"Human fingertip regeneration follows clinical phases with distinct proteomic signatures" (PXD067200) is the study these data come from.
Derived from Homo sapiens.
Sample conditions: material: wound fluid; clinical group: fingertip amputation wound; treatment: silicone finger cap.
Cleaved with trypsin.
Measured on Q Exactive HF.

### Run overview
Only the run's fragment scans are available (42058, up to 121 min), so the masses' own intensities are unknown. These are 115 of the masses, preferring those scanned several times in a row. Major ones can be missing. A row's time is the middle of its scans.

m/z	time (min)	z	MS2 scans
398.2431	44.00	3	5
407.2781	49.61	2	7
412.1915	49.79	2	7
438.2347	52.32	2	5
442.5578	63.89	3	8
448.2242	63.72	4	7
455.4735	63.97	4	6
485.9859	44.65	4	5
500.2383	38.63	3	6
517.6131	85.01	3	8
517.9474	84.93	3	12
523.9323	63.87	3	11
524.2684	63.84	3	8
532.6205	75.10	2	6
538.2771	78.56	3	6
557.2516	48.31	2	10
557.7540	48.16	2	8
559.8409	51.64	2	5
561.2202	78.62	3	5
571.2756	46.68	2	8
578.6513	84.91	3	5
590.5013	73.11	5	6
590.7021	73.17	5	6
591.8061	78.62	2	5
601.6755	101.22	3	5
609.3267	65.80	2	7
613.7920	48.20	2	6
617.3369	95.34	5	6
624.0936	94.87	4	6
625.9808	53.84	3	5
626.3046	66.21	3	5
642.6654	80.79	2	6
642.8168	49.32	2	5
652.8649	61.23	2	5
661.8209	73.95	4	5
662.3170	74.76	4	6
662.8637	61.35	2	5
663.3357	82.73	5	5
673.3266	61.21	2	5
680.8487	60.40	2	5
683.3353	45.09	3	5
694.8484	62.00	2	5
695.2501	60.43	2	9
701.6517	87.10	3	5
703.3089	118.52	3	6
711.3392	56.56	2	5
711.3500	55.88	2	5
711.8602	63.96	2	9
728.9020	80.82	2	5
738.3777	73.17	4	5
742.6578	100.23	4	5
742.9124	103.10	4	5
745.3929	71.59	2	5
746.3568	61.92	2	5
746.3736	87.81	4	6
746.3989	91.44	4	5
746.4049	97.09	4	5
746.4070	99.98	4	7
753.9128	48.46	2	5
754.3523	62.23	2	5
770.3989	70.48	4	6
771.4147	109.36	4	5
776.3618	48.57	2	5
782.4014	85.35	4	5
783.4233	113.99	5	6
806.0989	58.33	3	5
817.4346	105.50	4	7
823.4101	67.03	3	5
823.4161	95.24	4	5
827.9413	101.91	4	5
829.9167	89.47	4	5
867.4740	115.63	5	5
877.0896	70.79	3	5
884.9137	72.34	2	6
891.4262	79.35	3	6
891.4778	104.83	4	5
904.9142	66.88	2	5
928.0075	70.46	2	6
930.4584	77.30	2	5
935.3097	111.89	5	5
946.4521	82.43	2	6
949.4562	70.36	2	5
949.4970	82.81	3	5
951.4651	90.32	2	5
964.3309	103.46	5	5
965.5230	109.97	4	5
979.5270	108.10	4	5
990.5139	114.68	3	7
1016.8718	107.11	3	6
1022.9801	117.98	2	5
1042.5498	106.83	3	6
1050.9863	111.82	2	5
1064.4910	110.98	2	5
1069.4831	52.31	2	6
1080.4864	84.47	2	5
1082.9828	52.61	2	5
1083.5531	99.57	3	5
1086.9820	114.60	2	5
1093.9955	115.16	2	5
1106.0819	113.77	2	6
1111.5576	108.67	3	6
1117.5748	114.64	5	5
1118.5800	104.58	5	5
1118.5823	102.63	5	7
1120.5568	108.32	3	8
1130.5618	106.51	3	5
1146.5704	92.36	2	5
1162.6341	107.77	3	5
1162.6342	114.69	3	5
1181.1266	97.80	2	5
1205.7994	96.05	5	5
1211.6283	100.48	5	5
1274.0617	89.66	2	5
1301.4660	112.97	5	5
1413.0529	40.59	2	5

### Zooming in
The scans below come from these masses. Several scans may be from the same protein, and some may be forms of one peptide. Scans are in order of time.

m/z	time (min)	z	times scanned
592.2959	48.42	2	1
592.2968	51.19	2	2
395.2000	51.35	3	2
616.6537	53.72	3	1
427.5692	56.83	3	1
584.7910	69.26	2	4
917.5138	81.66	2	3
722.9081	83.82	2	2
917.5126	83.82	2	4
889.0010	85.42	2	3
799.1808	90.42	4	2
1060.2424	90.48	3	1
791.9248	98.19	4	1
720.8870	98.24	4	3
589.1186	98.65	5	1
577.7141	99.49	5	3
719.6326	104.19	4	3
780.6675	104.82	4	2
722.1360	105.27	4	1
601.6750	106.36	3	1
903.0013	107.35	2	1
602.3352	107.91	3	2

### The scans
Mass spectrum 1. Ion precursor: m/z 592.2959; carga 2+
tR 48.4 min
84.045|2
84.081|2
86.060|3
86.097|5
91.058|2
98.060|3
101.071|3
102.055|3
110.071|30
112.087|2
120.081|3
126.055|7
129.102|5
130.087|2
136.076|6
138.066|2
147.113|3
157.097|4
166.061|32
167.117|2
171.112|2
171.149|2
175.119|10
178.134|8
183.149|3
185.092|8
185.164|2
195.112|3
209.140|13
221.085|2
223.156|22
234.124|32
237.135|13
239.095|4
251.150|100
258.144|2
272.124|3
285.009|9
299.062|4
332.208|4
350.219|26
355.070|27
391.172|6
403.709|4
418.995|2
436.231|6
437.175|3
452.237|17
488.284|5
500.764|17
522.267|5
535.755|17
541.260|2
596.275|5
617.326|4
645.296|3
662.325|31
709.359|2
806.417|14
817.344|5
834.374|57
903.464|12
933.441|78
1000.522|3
Fragment annotation: 175.12 y1 +R, 436.23 y3 +NF, 662.33 y5 +PE, 834.37 y6 +D(cam), 933.44 y7 +V, 535.76 y8²⁺ +H, 251.15 b2 +LH, 350.22 b3 +V, 522.27 b4 +D(cam), 645.30 y5-NH3, 817.34 y6-NH3, 332.21 b3-H2O, 223.16 a2, 209.14 internal-HV-CO, 237.14 internal-HV, 272.12 internal-VD(cam), 84.05 imm. E-H2O, 86.10 imm. L/I, 102.06 imm. E, 110.07 imm. H, 112.09 imm. R-NH3, 120.08 imm. F
Hits:
* LHVD(cam)PENFR 90%

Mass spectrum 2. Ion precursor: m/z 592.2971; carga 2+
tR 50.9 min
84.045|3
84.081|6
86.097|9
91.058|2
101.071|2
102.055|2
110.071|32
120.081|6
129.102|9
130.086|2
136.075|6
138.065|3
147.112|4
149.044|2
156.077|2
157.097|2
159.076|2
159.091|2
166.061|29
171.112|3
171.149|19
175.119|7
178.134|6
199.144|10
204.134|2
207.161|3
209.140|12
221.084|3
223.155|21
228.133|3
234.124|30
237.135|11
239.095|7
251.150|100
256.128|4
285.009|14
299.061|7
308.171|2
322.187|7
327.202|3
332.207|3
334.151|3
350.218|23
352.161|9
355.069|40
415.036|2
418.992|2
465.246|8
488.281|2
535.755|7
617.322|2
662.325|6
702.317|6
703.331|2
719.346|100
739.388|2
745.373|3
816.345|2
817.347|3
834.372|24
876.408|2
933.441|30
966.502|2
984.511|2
Same precursor as scan 1, but 3 min later. A modification may sit on another residue here, which would move the fragments between the two sites. Shared peaks include scan 1's b2, b3, y1, y6, y7 and y8²⁺.
Fragment annotation: 175.12 y1 +R, 322.19 y2 +F, 719.35 y5 +PE(cam)N, 834.37 y6 +D, 933.44 y7 +V, 535.76 y8²⁺ +H, 251.15 b2 +LH, 350.22 b3 +V, 465.25 b4 +D, 702.32 y5-NH3, 817.35 y6-NH3, 332.21 b3-H2O, 223.16 a2, 209.14 internal-HV-CO, 237.14 internal-HV, 352.16 internal-HVD, 86.10 imm. L/I, 110.07 imm. H, 120.08 imm. F
Hits:
* LHVDPE(cam)NFR 70%

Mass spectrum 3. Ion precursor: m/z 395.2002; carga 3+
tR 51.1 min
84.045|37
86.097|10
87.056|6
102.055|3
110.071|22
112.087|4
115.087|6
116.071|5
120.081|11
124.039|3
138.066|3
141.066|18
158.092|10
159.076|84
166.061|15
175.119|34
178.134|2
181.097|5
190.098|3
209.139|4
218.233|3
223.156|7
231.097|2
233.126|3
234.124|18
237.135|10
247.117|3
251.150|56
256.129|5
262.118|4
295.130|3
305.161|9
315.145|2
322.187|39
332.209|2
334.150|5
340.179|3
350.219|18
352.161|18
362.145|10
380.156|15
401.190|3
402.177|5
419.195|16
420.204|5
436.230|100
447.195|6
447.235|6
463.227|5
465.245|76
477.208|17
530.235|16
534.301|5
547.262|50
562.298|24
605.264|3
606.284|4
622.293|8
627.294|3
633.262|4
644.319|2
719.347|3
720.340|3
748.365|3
The same neutral mass as scan 1, at another charge, but 3 min later. A modification may sit on another residue here, which would move the fragments between the two sites. The peaks in common include that scan's b2, b3, y1 and y3.
Fragment annotation: 175.12 y1 +R, 322.19 y2 +F, 436.23 y3 +N, 622.29 y4 +E(cam), 719.35 y5 +P, 251.15 b2 +LH, 350.22 b3 +V, 465.25 b4 +D, 233.13 b4²⁺, 562.30 b5 +P, 748.37 b6 +E(cam), 158.09 y1-NH3, 305.16 y2-NH3, 605.26 y4-NH3, 332.21 b3-H2O, 447.24 b4-H2O, 223.16 a2, 534.30 a5, 209.14 internal-HV-CO, 234.12 internal-NF-CO, 237.14 internal-HV, 262.12 internal-NF, 352.16 internal-HVD, 86.10 imm. L/I, 87.06 imm. N, 110.07 imm. H, 112.09 imm. R-NH3, 120.08 imm. F
Hits:
* LHVDPE(cam)NFR 90%

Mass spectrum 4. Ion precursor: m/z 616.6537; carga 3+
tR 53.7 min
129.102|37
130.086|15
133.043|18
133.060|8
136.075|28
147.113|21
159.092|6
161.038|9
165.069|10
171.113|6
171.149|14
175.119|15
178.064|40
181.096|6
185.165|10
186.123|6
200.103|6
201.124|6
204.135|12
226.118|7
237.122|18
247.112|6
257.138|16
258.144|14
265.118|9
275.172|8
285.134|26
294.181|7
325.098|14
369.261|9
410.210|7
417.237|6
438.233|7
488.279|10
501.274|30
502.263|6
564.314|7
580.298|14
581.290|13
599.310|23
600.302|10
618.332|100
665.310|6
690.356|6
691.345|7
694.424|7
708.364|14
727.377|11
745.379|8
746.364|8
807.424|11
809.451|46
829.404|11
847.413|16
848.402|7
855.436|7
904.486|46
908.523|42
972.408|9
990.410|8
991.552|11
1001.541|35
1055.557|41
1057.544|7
Fragment annotation: 147.11 y1 +K, 275.17 y2 +Q, 438.23 y3 +Y, 580.30 y5 +AA, 708.36 y6 +Q, 807.42 y7 +V, 904.49 y8 +P, 1001.54 y9 +P, 501.27 y9²⁺, 285.13 b2 +HF, 746.36 b6, 847.41 b7 +T, 129.10 y1-H2O, 130.09 y1-NH3, 258.14 y2-NH3, 691.35 y6-NH3, 745.38 y13-NH3²⁺, 581.29 b5-H2O, 829.40 b7-H2O, 257.14 a2, 294.18 internal-PPV, 564.31 internal-PPVQAA, 136.08 imm. Y
Hits:
* HFGKEFTPPVQAAYQK 99%

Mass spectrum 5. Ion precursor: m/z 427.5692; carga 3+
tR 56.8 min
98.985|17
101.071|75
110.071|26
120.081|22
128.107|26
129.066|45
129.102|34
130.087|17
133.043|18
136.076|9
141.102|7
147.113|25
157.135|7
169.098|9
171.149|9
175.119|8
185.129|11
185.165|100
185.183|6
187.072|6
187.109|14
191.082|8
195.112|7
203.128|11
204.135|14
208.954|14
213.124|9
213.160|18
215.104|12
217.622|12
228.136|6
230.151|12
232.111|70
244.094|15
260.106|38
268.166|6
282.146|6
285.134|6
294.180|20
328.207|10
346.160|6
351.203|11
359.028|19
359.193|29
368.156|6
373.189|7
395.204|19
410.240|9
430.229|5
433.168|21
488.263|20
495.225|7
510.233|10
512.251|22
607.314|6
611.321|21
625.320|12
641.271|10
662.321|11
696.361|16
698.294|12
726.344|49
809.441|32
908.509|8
Fragment annotation: 147.11 y1 +K, 204.14 y2 +G, 351.20 y3 +F, 488.26 y4 +H, 625.32 y5 +H, 696.36 y6 +A, 809.44 y7 +L, 908.51 y8 +V, 213.16 b2 +LV, 373.19 b3 +C(cam), 129.10 y1-H2O, 130.09 y1-NH3, 187.11 y2-NH3, 185.17 a2, 346.16 internal-AHH, 110.07 imm. H, 120.08 imm. F, 133.04 imm. C(cam)
Hits:
* LVC(cam)VLAHHFGK 99%

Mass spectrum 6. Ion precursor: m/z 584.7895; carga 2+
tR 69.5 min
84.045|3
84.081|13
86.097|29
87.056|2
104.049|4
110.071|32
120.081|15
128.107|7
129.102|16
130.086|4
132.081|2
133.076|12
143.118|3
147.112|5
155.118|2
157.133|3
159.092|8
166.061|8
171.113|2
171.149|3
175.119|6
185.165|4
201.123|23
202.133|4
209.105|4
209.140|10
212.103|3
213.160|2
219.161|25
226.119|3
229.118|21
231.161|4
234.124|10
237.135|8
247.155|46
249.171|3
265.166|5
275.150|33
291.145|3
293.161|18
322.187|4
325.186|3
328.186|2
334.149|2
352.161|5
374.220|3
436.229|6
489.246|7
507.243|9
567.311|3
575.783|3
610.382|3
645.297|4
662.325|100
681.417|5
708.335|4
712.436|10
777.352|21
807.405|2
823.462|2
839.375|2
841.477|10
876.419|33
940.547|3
Relative to scan 1, the neutral mass is about 15.01 Da lighter. Shared peaks include scan 1's y1, y3 and y5.
Fragment annotation: 175.12 y1 +R, 322.19 y2 +F, 436.23 y3 +N, 662.33 y5 +PE, 777.35 y6 +D, 876.42 y7 +V, 507.24 y8²⁺ +H, 293.16 b2 +(ac)-LH, 645.30 y5-NH3, 275.15 b2-H2O, 374.22 b3-H2O, 489.25 b4-H2O, 128.11 a1, 265.17 a2, 575.78 precursor-H2O²⁺, 209.14 internal-HV-CO, 237.14 internal-HV, 352.16 internal-HVD, 84.05 imm. E-H2O, 86.10 imm. L/I, 87.06 imm. N, 110.07 imm. H, 120.08 imm. F
Hits:
* (ac)-LHVDPENFR 85%

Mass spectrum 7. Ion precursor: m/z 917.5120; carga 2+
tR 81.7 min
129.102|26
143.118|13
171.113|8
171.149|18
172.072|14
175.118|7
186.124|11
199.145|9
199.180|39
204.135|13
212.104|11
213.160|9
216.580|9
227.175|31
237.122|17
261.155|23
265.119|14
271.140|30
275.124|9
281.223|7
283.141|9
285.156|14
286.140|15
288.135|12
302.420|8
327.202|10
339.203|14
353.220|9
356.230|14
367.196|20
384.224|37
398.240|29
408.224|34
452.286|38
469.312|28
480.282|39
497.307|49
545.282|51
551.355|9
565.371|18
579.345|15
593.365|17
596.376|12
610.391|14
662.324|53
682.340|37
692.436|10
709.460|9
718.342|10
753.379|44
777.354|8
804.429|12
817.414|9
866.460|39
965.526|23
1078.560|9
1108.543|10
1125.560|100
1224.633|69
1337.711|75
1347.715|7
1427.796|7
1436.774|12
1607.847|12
Fragment annotation: none made
Hits: unassigned

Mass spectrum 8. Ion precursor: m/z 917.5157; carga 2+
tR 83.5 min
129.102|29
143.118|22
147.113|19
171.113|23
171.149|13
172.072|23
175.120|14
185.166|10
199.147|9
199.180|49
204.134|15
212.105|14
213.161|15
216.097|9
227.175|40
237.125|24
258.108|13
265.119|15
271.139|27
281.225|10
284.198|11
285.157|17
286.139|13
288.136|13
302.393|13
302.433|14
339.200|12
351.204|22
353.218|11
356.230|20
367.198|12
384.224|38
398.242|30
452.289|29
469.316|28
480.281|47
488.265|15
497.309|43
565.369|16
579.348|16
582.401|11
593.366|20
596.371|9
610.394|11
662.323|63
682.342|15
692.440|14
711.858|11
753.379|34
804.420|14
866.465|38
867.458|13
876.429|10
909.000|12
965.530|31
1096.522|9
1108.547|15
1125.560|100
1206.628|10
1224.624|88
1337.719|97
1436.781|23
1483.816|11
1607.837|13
Against scan 5, the neutral mass is about 553.33 Da heavier. The peaks in common include that scan's y1, y2, y3 and y4.
Fragment annotation: 147.11 y1 +K, 204.13 y2 +G, 351.20 y3 +F, 488.27 y4 +H, 682.34 y5 +H(cam), 753.38 y6 +A, 866.47 y7 +L, 965.53 y8 +V, 1125.56 y9 +C(cam), 1224.62 y10 +V, 1337.72 y11 +L, 1436.78 y12 +V, 1607.84 y14 +GN, 804.42 y14²⁺, 227.18 b2 +LL, 284.20 b3 +G, 398.24 b4 +N, 497.31 b5 +V, 610.39 b6 +L, 1483.82 b13, 129.10 y1-H2O, 1108.55 y9-NH3, 480.28 b5-NH3, 593.37 b6-NH3, 692.44 b7-NH3, 199.18 a2, 469.32 a5, 582.40 a6, 909.00 precursor-NH3²⁺, 143.12 internal-LG-CO, 171.11 internal-LG, 172.07 internal-GN, 185.17 internal-VL-CO, 213.16 internal-VL, 271.14 internal-GNV, 285.16 internal-LGN, 384.22 internal-LGNV
Hits:
* LLGNVLVC(cam)VLAH(cam)HFGK 85%

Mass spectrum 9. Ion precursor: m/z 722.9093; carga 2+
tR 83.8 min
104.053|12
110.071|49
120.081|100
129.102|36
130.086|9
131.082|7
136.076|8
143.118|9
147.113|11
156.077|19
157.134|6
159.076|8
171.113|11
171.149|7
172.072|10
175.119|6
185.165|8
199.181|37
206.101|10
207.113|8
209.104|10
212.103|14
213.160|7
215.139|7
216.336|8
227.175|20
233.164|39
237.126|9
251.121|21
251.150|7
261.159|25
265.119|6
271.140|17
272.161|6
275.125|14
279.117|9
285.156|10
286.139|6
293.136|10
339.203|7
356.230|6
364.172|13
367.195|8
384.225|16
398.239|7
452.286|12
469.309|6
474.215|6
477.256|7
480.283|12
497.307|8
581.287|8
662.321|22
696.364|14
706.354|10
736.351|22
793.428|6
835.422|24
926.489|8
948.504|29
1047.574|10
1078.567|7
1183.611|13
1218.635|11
Against scan 8, the neutral mass is about 389.21 Da lighter. Shared peaks include scan 8's b2, b4 and b5. Shifted by that mass: that scan's y5 to 293.14 (y2 here), y6 to 364.17 (y3 here), y7 to 477.26 (y4 here), y9 to 736.35 (y6 here), y10 to 835.42 (y7 here).
Fragment annotation: 156.08 y1 +H, 293.14 y2 +H, 364.17 y3 +A, 477.26 y4 +L, 736.35 y6 +C(cam)V, 835.42 y7 +V, 948.50 y8 +L, 1047.57 y9 +V, 1218.64 y11 +GN, 227.18 b2 +LL, 398.24 b4 +GN, 497.31 b5 +V, 275.13 y2-H2O, 480.28 b5-NH3, 199.18 a2, 469.31 a5, 271.14 internal-GNV, 285.16 internal-LGN, 384.23 internal-LGNV, 110.07 imm. H
Hits:
* LLGNVLVC(cam)VLAHH 99%

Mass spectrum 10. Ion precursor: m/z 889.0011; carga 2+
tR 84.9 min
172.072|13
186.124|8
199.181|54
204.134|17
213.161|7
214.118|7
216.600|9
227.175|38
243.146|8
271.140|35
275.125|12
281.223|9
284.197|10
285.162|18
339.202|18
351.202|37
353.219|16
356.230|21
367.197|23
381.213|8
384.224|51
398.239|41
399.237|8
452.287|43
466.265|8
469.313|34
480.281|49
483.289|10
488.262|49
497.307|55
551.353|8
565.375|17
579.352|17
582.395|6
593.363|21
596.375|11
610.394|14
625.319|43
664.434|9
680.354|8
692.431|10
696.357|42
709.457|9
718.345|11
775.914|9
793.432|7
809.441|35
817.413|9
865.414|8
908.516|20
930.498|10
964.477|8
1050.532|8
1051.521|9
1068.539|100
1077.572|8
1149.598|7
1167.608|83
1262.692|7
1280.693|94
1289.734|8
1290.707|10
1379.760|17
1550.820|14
Relative to scan 8, the neutral mass is about 57.03 Da lighter. Shared peaks include scan 8's b2, b3, b4, b5, b6, y2, y3 and y4. Moved by the same mass: that scan's y5 to 625.32, y6 to 696.36, y7 to 809.44, y8 to 908.52, y9 to 1068.54.
Fragment annotation: 204.13 y2 +GK, 351.20 y3 +F, 488.26 y4 +H, 625.32 y5 +H, 696.36 y6 +A, 809.44 y7 +L, 908.52 y8 +V, 1068.54 y9 +C(cam), 1167.61 y10 +V, 1280.69 y11 +L, 1379.76 y12 +V, 1550.82 y14 +GN, 775.91 y14²⁺, 227.18 b2 +LL, 284.20 b3 +G, 398.24 b4 +N, 497.31 b5 +V, 610.39 b6 +L, 709.46 b7 +V, 1289.73 b12, 186.12 y2-H2O, 1051.52 y9-NH3, 381.21 b4-NH3, 480.28 b5-NH3, 593.36 b6-NH3, 692.43 b7-NH3, 199.18 a2, 469.31 a5, 582.40 a6, 172.07 internal-GN, 213.16 internal-VL, 214.12 internal-NV, 271.14 internal-GNV, 275.13 internal-HH, 384.22 internal-LGNV
Hits:
* LLGNVLVC(cam)VLAHHFGK 99%

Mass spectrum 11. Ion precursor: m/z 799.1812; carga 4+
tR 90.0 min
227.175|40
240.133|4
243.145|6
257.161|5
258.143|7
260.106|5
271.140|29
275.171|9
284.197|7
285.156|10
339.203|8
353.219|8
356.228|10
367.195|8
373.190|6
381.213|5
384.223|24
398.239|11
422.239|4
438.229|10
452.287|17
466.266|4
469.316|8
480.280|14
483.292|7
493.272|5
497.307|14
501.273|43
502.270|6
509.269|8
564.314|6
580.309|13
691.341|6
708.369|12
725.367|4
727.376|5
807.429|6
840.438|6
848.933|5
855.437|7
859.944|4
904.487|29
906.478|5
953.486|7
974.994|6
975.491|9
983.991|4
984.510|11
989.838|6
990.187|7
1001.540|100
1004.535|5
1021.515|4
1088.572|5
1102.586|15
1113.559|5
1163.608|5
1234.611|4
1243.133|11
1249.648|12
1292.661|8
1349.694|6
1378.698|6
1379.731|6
Fragment annotation: 275.17 y2 +QK, 438.23 y3 +Y, 509.27 y4 +A, 580.31 y5 +A, 708.37 y6 +Q, 807.43 y7 +V, 904.49 y8 +P, 1001.54 y9 +P, 501.27 y9²⁺, 1102.59 y10 +T, 1249.65 y11 +F, 1378.70 y12 +E, 1021.52 y17²⁺, 1113.56 y19²⁺ +LA, 1243.13 y21²⁺ +C(cam)V, 1292.66 y22²⁺ +V, 989.84 y26³⁺, 227.18 b2 +LL, 284.20 b3 +G, 398.24 b4 +N, 497.31 b5 +V, 257.16 y2-H2O, 258.14 y2-NH3, 691.34 y6-NH3, 984.51 y9-NH3, 1234.61 y21-NH3²⁺, 381.21 b4-NH3, 480.28 b5-NH3, 1088.57 b19-NH3²⁺, 469.32 a5, 260.11 internal-VC(cam), 271.14 internal-GNV, 285.16 internal-LGN, 373.19 internal-LVC(cam), 384.22 internal-LGNV, 422.24 internal-PPVQ, 493.27 internal-PPVQA, 564.31 internal-PPVQAA
Hits:
* LLGNVLVC(cam)VLAH(cam)HFGKEFTPPVQAAYQK 25%
* LLGNVLVC(cam)VLAHH(cam)FGKEFTPPVQAAYQK 25%
* LLGNVLVC(cam)VLAHHFGK(cam)EFTPPVQAAYQK 20%

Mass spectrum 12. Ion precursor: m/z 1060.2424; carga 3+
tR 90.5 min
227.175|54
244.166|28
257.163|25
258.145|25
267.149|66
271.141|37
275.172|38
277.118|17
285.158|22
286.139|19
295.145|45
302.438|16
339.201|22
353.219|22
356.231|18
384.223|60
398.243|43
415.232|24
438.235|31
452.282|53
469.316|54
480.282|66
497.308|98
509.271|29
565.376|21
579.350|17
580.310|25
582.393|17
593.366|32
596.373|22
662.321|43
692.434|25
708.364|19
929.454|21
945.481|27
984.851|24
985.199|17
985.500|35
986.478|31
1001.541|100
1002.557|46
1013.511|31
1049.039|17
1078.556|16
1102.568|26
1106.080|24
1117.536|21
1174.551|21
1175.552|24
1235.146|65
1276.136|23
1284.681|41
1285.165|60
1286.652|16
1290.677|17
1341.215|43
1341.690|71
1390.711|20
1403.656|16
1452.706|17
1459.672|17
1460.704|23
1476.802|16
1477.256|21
Fragment annotation: 275.17 y2 +QK, 438.24 y3 +Y, 509.27 y4 +A, 580.31 y5 +A, 708.36 y6 +Q, 1001.54 y9 +PPV, 1102.57 y10 +T, 945.48 y16²⁺, 1106.08 y19²⁺ +LAH, 1285.17 y22²⁺ +VC(cam)V, 1341.69 y23²⁺ +L, 1476.80 y26²⁺ +GNV, 984.85 y26³⁺, 227.18 b2 +LL, 398.24 b4 +GN, 497.31 b5 +V, 257.16 y2-H2O, 258.15 y2-NH3, 480.28 b5-NH3, 593.37 b6-NH3, 692.43 b7-NH3, 469.32 a5, 271.14 internal-GNV, 285.16 internal-LGN, 384.22 internal-LGNV
Hits:
* LLGNVLVC(cam)VLAHHFGK(me3)EFTPPVQAAYQK 35%

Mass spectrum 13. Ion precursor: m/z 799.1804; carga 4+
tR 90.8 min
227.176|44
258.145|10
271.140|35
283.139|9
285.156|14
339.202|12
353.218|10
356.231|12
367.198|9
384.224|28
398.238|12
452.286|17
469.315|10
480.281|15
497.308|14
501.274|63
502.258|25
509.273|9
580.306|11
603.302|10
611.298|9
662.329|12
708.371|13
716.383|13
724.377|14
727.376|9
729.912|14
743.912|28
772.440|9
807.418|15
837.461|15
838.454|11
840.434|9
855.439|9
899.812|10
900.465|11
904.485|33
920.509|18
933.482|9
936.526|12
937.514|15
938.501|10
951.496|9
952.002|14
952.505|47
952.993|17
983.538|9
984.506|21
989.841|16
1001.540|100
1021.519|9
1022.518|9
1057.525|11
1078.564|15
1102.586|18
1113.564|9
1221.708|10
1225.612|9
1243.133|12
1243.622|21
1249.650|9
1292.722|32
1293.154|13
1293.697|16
Fragment annotation: 509.27 y4, 580.31 y5 +A, 708.37 y6 +Q, 904.49 y8 +PV, 1001.54 y9 +P, 501.27 y9²⁺, 1102.59 y10 +T, 1249.65 y11 +F, 952.99 y16²⁺, 1021.52 y17²⁺ +H, 1113.56 y19²⁺ +LA, 1243.13 y21²⁺ +C(cam)V, 899.81 y23³⁺ +LV, 989.84 y26³⁺ +GNV, 227.18 b2 +LL, 398.24 b4 +GN, 497.31 b5 +V, 258.15 y2-NH3, 984.51 y9-NH3, 480.28 b5-NH3, 469.32 a5, 271.14 internal-GNV, 285.16 internal-LGN, 384.22 internal-LGNV
Hits:
* LLGNVLVC(cam)VLAHH(cam)FGKEFTPPVQAAYQK 30%
* LLGNVLVC(cam)VLAHHFGK(cam)EFTPPVQAAYQK 20%
* LLGNVLVC(cam)VLAHHFGKE(cam)FTPPVQAAYQK 10%
* LLGNVLVC(cam)VLAH(cam)HFGKEFTPPVQAAYQK 10%

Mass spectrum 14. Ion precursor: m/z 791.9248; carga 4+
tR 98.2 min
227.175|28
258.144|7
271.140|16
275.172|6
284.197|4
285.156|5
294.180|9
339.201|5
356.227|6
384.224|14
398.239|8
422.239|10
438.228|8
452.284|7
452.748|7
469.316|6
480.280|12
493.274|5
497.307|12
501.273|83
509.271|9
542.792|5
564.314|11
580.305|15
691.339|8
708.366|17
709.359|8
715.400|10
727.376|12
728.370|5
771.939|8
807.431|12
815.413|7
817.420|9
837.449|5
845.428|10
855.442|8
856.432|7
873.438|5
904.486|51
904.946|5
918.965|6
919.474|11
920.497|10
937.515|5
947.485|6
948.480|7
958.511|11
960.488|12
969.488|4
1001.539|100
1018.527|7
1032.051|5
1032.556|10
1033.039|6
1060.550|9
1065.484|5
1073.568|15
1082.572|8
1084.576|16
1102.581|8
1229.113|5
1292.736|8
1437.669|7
Compared with scan 4, the neutral mass is about 1316.73 Da heavier. Recurring here: that scan's y2, y3, y5, y6, y7, y8, y9 and y9²⁺.
Fragment annotation: 275.17 y2 +QK, 438.23 y3 +Y, 509.27 y4 +A, 580.31 y5 +A, 708.37 y6 +Q, 807.43 y7 +V, 904.49 y8 +P, 452.75 y8²⁺, 1001.54 y9 +P, 501.27 y9²⁺, 1102.58 y10 +T, 227.18 b2 +LL, 284.20 b3 +G, 398.24 b4 +N, 497.31 b5 +V, 958.51 b17²⁺, 1032.05 b18²⁺ +F, 1082.57 b19²⁺ +T, 258.14 y2-NH3, 691.34 y6-NH3, 1084.58 y10-H2O, 542.79 y10-H2O²⁺, 480.28 b5-NH3, 1073.57 b19-H2O²⁺, 271.14 internal-GNV, 285.16 internal-LGN, 294.18 internal-PPV, 384.22 internal-LGNV, 422.24 internal-PPVQ, 493.27 internal-PPVQA, 564.31 internal-PPVQAA, 1032.56 b18²⁺ isotope
Hits:
* LLGNVLVC(cam)VLAHHFGK(fo)EFTPPVQAAYQK 70%

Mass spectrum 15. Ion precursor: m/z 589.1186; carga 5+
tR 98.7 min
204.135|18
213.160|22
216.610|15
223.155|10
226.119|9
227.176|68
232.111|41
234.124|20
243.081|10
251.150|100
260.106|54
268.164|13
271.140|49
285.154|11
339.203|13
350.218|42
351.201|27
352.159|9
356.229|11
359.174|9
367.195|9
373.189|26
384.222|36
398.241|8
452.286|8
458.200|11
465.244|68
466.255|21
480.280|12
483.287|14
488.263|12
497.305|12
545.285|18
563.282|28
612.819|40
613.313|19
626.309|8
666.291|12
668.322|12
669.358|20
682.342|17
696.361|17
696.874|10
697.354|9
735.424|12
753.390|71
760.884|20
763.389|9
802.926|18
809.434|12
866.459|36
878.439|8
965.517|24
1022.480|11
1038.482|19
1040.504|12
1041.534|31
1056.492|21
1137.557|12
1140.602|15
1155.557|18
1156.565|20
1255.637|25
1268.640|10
Fragment annotation: 204.14 y2 +GK, 351.20 y3 +F, 545.29 y4 +H(cam), 682.34 y5 +H, 753.39 y6 +A, 866.46 y7 +L, 965.52 y8 +V, 563.28 y9²⁺ +C(cam), 612.82 y10²⁺ +V, 669.36 y11²⁺ +L, 251.15 b2 +LH, 350.22 b3 +V, 465.24 b4 +D, 802.93 b14²⁺, 223.16 a2, 271.14 internal-GNV, 285.15 internal-LGN, 352.16 internal-HVD, 359.17 internal-VC(cam)V, 373.19 internal-LVC(cam), 384.22 internal-LGNV, 398.24 internal-LLGN
Hits:
* LHVDPENFRLLGNVLVC(cam)VLAHH(cam)FGK 50%
* LHVDPENFRLLGNVLVC(cam)VLAH(cam)HFGK 25%

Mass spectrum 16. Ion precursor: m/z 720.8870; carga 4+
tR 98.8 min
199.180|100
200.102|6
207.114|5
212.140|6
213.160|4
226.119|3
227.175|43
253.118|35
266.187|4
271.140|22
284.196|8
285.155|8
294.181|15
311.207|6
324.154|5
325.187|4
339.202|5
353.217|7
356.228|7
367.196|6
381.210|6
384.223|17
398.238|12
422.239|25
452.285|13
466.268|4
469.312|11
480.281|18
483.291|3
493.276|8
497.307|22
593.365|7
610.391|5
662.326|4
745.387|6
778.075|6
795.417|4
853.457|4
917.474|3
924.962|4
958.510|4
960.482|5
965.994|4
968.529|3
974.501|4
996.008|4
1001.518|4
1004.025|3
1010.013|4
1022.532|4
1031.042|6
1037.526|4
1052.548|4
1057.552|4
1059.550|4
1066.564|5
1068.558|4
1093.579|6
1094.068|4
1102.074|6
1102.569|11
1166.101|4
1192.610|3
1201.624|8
Against scan 8, the neutral mass is about 1046.50 Da heavier. Recurring here: scan 8's b2, b3, b4, b5 and b6.
Fragment annotation: 253.12 y2 +AY, 324.15 y3 +A, 745.39 y7, 1192.61 y21²⁺, 795.42 y21³⁺, 227.18 b2 +LL, 284.20 b3 +G, 398.24 b4 +N, 497.31 b5 +V, 610.39 b6 +L, 266.19 b3-H2O, 381.21 b4-NH3, 480.28 b5-NH3, 593.37 b6-NH3, 199.18 a2, 469.31 a5, 200.10 internal-QA, 213.16 internal-VL, 271.14 internal-GNV, 285.16 internal-LGN, 294.18 internal-PPV, 325.19 internal-PVQ, 384.22 internal-LGNV, 422.24 internal-PPVQ, 493.28 internal-PPVQA
Hits:
* LLGNVLVC(cam)VLAHHFGKEFTPPVQAAY 90%

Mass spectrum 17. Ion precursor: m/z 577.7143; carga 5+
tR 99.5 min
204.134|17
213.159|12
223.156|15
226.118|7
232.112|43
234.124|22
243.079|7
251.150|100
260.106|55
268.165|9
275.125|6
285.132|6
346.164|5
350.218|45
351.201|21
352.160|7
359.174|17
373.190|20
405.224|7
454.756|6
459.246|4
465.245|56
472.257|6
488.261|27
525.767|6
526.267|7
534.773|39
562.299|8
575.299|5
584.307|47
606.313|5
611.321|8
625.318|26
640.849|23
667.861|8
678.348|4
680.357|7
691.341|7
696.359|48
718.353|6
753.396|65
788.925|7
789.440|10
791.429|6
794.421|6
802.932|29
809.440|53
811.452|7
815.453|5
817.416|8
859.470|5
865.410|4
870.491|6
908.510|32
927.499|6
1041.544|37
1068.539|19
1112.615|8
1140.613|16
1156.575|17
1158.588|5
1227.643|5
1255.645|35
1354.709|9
Against scan 8, this peptide measures about 1050.52 Da heavier. Recurring here: scan 8's y2, y3 and y4.
Fragment annotation: 204.13 y2 +GK, 351.20 y3 +F, 488.26 y4 +H, 625.32 y5 +H, 696.36 y6 +A, 809.44 y7 +L, 405.22 y7²⁺, 908.51 y8 +V, 454.76 y8²⁺, 1068.54 y9 +C(cam), 534.77 y9²⁺, 584.31 y10²⁺ +V, 640.85 y11²⁺ +L, 251.15 b2 +LH, 350.22 b3 +V, 465.25 b4 +D, 562.30 b5 +P, 691.34 b6 +E, 611.32 b10²⁺, 667.86 b11²⁺ +L, 753.40 b13²⁺ +GN, 802.93 b14²⁺ +V, 859.47 b15²⁺ +L, 794.42 b14-NH3²⁺, 223.16 a2, 213.16 internal-VL, 232.11 internal-VC(cam)-CO, 260.11 internal-VC(cam), 275.13 internal-HH, 285.13 internal-HF, 346.16 internal-AHH, 352.16 internal-HVD, 359.17 internal-VC(cam)V, 373.19 internal-LVC(cam), 459.25 internal-LAHH, 472.26 internal-VLVC(cam)
Hits:
* LHVDPENFRLLGNVLVC(cam)VLAHHFGK 99%

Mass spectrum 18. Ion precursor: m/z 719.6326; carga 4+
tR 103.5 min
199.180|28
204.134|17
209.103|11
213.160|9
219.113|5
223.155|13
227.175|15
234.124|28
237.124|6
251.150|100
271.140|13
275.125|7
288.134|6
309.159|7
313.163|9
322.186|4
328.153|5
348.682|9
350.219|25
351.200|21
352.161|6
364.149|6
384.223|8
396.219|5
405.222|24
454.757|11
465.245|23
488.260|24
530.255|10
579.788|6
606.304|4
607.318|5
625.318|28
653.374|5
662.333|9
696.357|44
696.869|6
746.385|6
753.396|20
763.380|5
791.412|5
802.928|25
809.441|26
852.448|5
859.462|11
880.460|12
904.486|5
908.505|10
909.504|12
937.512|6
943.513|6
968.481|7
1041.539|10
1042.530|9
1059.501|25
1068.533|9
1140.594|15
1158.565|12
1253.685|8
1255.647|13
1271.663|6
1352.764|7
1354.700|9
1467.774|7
Against scan 17, the neutral mass is about 9.03 Da lighter. Shared peaks include scan 17's y3, y4, y5, y6, y7, y7²⁺, y8 and y8²⁺. Moved by the same mass, divided by the ion's charge: scan 17's y9 to 1059.50, y9²⁺ to 530.26, y10²⁺ to 579.79.
Fragment annotation: 204.13 y2 +GK, 351.20 y3 +F, 488.26 y4 +H, 625.32 y5 +H, 313.16 y5²⁺, 696.36 y6 +A, 348.68 y6²⁺, 809.44 y7 +L, 405.22 y7²⁺, 908.51 y8 +V, 454.76 y8²⁺, 1059.50 y9 +C(triox), 530.26 y9²⁺, 1158.57 y10 +V, 579.79 y10²⁺, 1271.66 y11 +L, 251.15 b2 +LH, 350.22 b3 +V, 465.25 b4 +D, 753.40 b13²⁺, 802.93 b14²⁺ +V, 859.46 b15²⁺ +L, 223.16 a2, 199.18 internal-LL-CO, 209.10 internal-AH, 213.16 internal-VL, 227.18 internal-LL, 271.14 internal-GNV, 275.13 internal-HH, 322.19 internal-LAH, 352.16 internal-HVD, 384.22 internal-LGNV, 909.50 y8 isotope
Hits:
* LHVDPENFRLLGNVLVC(triox)VLAHHFGK 90%

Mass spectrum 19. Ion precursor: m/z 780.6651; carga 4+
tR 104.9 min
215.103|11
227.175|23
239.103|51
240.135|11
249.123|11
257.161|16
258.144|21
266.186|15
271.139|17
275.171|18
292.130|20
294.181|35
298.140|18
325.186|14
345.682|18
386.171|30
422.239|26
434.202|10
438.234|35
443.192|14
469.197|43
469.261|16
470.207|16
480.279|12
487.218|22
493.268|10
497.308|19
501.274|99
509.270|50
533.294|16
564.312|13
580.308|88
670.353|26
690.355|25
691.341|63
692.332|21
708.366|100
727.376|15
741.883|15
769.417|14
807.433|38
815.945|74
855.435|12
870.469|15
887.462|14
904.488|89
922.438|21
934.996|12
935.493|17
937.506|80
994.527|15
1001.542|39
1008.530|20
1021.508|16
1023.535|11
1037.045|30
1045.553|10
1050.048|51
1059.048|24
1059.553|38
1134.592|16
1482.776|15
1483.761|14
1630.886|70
Fragment annotation: none made
Hits: not identified

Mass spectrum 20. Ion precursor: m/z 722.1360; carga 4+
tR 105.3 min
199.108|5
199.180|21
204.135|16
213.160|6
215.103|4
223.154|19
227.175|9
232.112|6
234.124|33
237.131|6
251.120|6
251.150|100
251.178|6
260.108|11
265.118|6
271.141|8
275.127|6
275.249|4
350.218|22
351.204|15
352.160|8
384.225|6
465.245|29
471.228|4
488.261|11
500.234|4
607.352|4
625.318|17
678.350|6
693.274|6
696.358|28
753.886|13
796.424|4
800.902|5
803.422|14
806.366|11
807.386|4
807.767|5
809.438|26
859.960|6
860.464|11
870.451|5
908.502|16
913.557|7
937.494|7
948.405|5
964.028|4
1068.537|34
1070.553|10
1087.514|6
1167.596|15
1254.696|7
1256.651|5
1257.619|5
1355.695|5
Compared with scan 17, this peptide measures about 0.98 Da heavier. Recurring here: that scan's y2, y3, y4, y5, y6, y7, y8 and y9. Shifted by that mass, divided by the ion's charge: scan 17's b13²⁺ to 753.89, b14²⁺ to 803.42, b15²⁺ to 859.96.
Fragment annotation: 204.14 y2 +GK, 351.20 y3 +F, 488.26 y4 +H, 625.32 y5 +H, 696.36 y6 +A, 809.44 y7 +L, 908.50 y8 +V, 1068.54 y9 +C(cam), 1167.60 y10 +V, 807.77 y21³⁺, 251.15 b2 +LH, 350.22 b3 +V, 465.25 b4 +D, 806.37 b7 +PEN(deam), 753.89 b13²⁺, 803.42 b14²⁺ +V, 859.96 b15²⁺ +L, 223.15 a2, 199.18 internal-LL-CO, 213.16 internal-VL, 215.10 internal-VD, 227.18 internal-LL, 232.11 internal-VC(cam)-CO, 260.11 internal-VC(cam), 271.14 internal-GNV, 275.13 internal-HH, 352.16 internal-HVD, 384.23 internal-LGNV, 860.46 b15²⁺ isotope
Hits:
* LHVDPEN(deam)FRLLGNVLVC(cam)VLAHHFGK 85%
* LHVDPENFRLLGN(deam)VLVC(cam)VLAHHFGK 10%

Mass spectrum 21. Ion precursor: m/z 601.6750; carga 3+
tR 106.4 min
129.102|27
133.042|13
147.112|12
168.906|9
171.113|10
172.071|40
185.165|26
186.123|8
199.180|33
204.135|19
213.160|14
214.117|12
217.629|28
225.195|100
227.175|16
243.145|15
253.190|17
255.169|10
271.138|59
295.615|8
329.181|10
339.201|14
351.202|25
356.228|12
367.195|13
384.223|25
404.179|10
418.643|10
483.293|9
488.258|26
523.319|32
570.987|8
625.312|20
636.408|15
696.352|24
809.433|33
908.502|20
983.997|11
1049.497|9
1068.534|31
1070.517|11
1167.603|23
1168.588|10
Relative to scan 10, the neutral mass is about 26.02 Da heavier. Shared peaks include scan 10's y3, y4, y5, y6, y7, y8, y9 and y10. Shifted by that mass: that scan's b2 to 253.19, b5 to 523.32, b6 to 636.41.
Fragment annotation: 147.11 y1 +K, 204.14 y2 +G, 351.20 y3 +F, 488.26 y4 +H, 625.31 y5 +H, 696.35 y6 +A, 809.43 y7 +L, 908.50 y8 +V, 1068.53 y9 +C(cam), 1167.60 y10 +V, 253.19 b2 +(+26)-LL, 523.32 b5 +GNV, 636.41 b6 +L, 129.10 y1-H2O, 186.12 y2-H2O, 225.20 a2, 171.11 internal-LG, 172.07 internal-GN, 185.17 internal-VL-CO, 213.16 internal-VL, 214.12 internal-NV, 271.14 internal-GNV, 384.22 internal-LGNV, 133.04 imm. C(cam)
Hits:
* (+26)-LLGNVLVC(cam)VLAHHFGK 85%

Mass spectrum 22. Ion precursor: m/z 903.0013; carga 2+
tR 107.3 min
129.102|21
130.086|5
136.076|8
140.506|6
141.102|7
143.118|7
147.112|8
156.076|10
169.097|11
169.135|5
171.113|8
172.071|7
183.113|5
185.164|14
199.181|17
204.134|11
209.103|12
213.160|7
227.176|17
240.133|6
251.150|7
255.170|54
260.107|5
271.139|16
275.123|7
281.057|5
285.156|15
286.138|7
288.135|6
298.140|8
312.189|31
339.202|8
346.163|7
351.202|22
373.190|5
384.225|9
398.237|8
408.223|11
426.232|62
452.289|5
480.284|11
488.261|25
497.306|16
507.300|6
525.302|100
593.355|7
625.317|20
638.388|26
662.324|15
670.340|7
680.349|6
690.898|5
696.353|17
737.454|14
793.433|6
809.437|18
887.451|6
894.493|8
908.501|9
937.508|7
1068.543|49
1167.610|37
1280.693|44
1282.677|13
Against scan 10, this peptide measures about 28.00 Da heavier. The peaks in common include scan 10's y4, y5, y6, y7, y8, y9, y10 and y11. Moved by the same mass: that scan's b2 to 255.17, b3 to 312.19, b4 to 426.23, b5 to 525.30, b6 to 638.39.
Fragment annotation: 147.11 y1 +K, 204.13 y2 +G, 351.20 y3 +F, 488.26 y4 +H, 625.32 y5 +H, 696.35 y6 +A, 809.44 y7 +L, 908.50 y8 +V, 1068.54 y9 +C(cam), 1167.61 y10 +V, 1280.69 y11 +L, 255.17 b2 +(fo)-LL, 312.19 b3 +G, 426.23 b4 +N, 525.30 b5 +V, 638.39 b6 +L, 737.45 b7 +V, 129.10 y1-H2O, 130.09 y1-NH3, 408.22 b4-H2O, 507.30 b5-H2O, 227.18 a2, 398.24 a4, 497.31 a5, 894.49 precursor-NH3²⁺, 143.12 internal-LG-CO, 171.11 internal-LG, 172.07 internal-GN, 185.16 internal-VL-CO, 209.10 internal-AH, 213.16 internal-VL, 260.11 internal-VC(cam), 271.14 internal-GNV, 275.12 internal-HH, 285.16 internal-LGN, 346.16 internal-AHH, 373.19 internal-LVC(cam), 384.23 internal-LGNV
Hits:
* (fo)-LLGNVLVC(cam)VLAHHFGK 90%

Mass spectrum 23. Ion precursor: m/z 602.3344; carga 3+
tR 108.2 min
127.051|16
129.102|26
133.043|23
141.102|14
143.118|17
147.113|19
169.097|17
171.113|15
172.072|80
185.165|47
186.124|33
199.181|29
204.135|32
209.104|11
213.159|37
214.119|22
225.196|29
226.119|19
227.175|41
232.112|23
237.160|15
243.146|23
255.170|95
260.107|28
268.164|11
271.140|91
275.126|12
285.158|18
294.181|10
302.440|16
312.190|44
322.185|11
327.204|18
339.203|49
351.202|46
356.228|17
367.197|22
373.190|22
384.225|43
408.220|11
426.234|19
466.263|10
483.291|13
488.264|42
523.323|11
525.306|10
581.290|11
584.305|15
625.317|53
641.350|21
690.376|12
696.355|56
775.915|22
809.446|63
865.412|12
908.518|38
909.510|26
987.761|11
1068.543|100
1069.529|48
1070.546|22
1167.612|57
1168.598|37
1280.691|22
Same neutral mass as scan 22, at another charge. The peaks in common include that scan's y4, y5, y6, y7, y8, y9, y10 and y11.
Fragment annotation: 147.11 y1 +K, 204.14 y2 +G, 351.20 y3 +F, 488.26 y4 +H, 625.32 y5 +H, 696.36 y6 +A, 809.45 y7 +L, 908.52 y8 +V, 1068.54 y9 +C(cam), 1167.61 y10 +V, 584.31 y10²⁺, 1280.69 y11 +L, 690.38 y12²⁺ +V, 775.92 y14²⁺ +GN, 255.17 b2 +(fo)-LL, 312.19 b3 +G, 426.23 b4 +N, 525.31 b5 +V, 129.10 y1-H2O, 186.12 y2-H2O, 237.16 b2-H2O, 294.18 b3-H2O, 408.22 b4-H2O, 227.18 a2, 143.12 internal-LG-CO, 171.11 internal-LG, 172.07 internal-GN, 185.17 internal-VL-CO, 209.10 internal-AH, 213.16 internal-VL, 214.12 internal-NV, 232.11 internal-VC(cam)-CO, 260.11 internal-VC(cam), 271.14 internal-GNV, 275.13 internal-HH, 285.16 internal-LGN, 322.19 internal-LAH, 327.20 internal-NVL, 373.19 internal-LVC(cam), 384.23 internal-LGNV, 133.04 imm. C(cam)
Hits:
* (fo)-LLGNVLVC(cam)VLAHHFGK 80%

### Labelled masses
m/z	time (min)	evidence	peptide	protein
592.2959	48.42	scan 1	LHVD(cam)PENFR	HBB (or a close relative)
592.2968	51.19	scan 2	LHVDPE(cam)NFR (uncertain)	HBB (or a close relative), if the peptide is right
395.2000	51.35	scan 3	LHVDPE(cam)NFR	HBB (or a close relative)
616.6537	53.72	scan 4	HFGKEFTPPVQAAYQK	HBB (or a close relative)
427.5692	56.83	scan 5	LVC(cam)VLAHHFGK	HBB (or a close relative)
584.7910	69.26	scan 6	(ac)-LHVDPENFR	HBB (or a close relative)
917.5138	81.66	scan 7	no label	-
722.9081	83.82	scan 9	LLGNVLVC(cam)VLAHH	HBB (or a close relative)
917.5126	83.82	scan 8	LLGNVLVC(cam)VLAH(cam)HFGK	HBB (or a close relative)
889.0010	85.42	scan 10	LLGNVLVC(cam)VLAHHFGK	HBB (or a close relative)
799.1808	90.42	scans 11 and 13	LLGNVLVC(cam)VLAHH(cam)FGKEFTPPVQAAYQK (only a guess)	HBB (or a close relative), if the peptide is right
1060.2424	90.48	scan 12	LLGNVLVC(cam)VLAHHFGK(me3)EFTPPVQAAYQK (only a guess)	HBB (or a close relative), if the peptide is right
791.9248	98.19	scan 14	LLGNVLVC(cam)VLAHHFGK(fo)EFTPPVQAAYQK (uncertain)	HBB (or a close relative), if the peptide is right
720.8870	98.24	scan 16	LLGNVLVC(cam)VLAHHFGKEFTPPVQAAY	HBB (or a close relative)
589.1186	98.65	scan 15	LHVDPENFRLLGNVLVC(cam)VLAHH(cam)FGK (only a guess)	HBB (or a close relative), if the peptide is right
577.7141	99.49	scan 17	LHVDPENFRLLGNVLVC(cam)VLAHHFGK	HBB (or a close relative)
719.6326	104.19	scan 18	LHVDPENFRLLGNVLVC(triox)VLAHHFGK	HBB (or a close relative)
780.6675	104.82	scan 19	no label	-
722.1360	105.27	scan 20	LHVDPEN(deam)FRLLGNVLVC(cam)VLAHHFGK (site uncertain)	HBB (or a close relative)
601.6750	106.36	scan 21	(+26)-LLGNVLVC(cam)VLAHHFGK	HBB (or a close relative)
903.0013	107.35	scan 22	(fo)-LLGNVLVC(cam)VLAHHFGK	HBB (or a close relative)
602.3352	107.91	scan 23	(fo)-LLGNVLVC(cam)VLAHHFGK (uncertain)	HBB (or a close relative), if the peptide is right

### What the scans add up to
- Scans 1, 3, 4, 5, 6, 8, 9, 10, 16, 17, 18, 20, 21 and 22: 7 peptides of Hemoglobin subunit beta (HBB, P68871). These scans cover residues 97-133 of its 147 residues. 1 of the peptides could also come from a close relative. Scans 2, 11, 12, 13, 14, 15 and 23 may belong here too.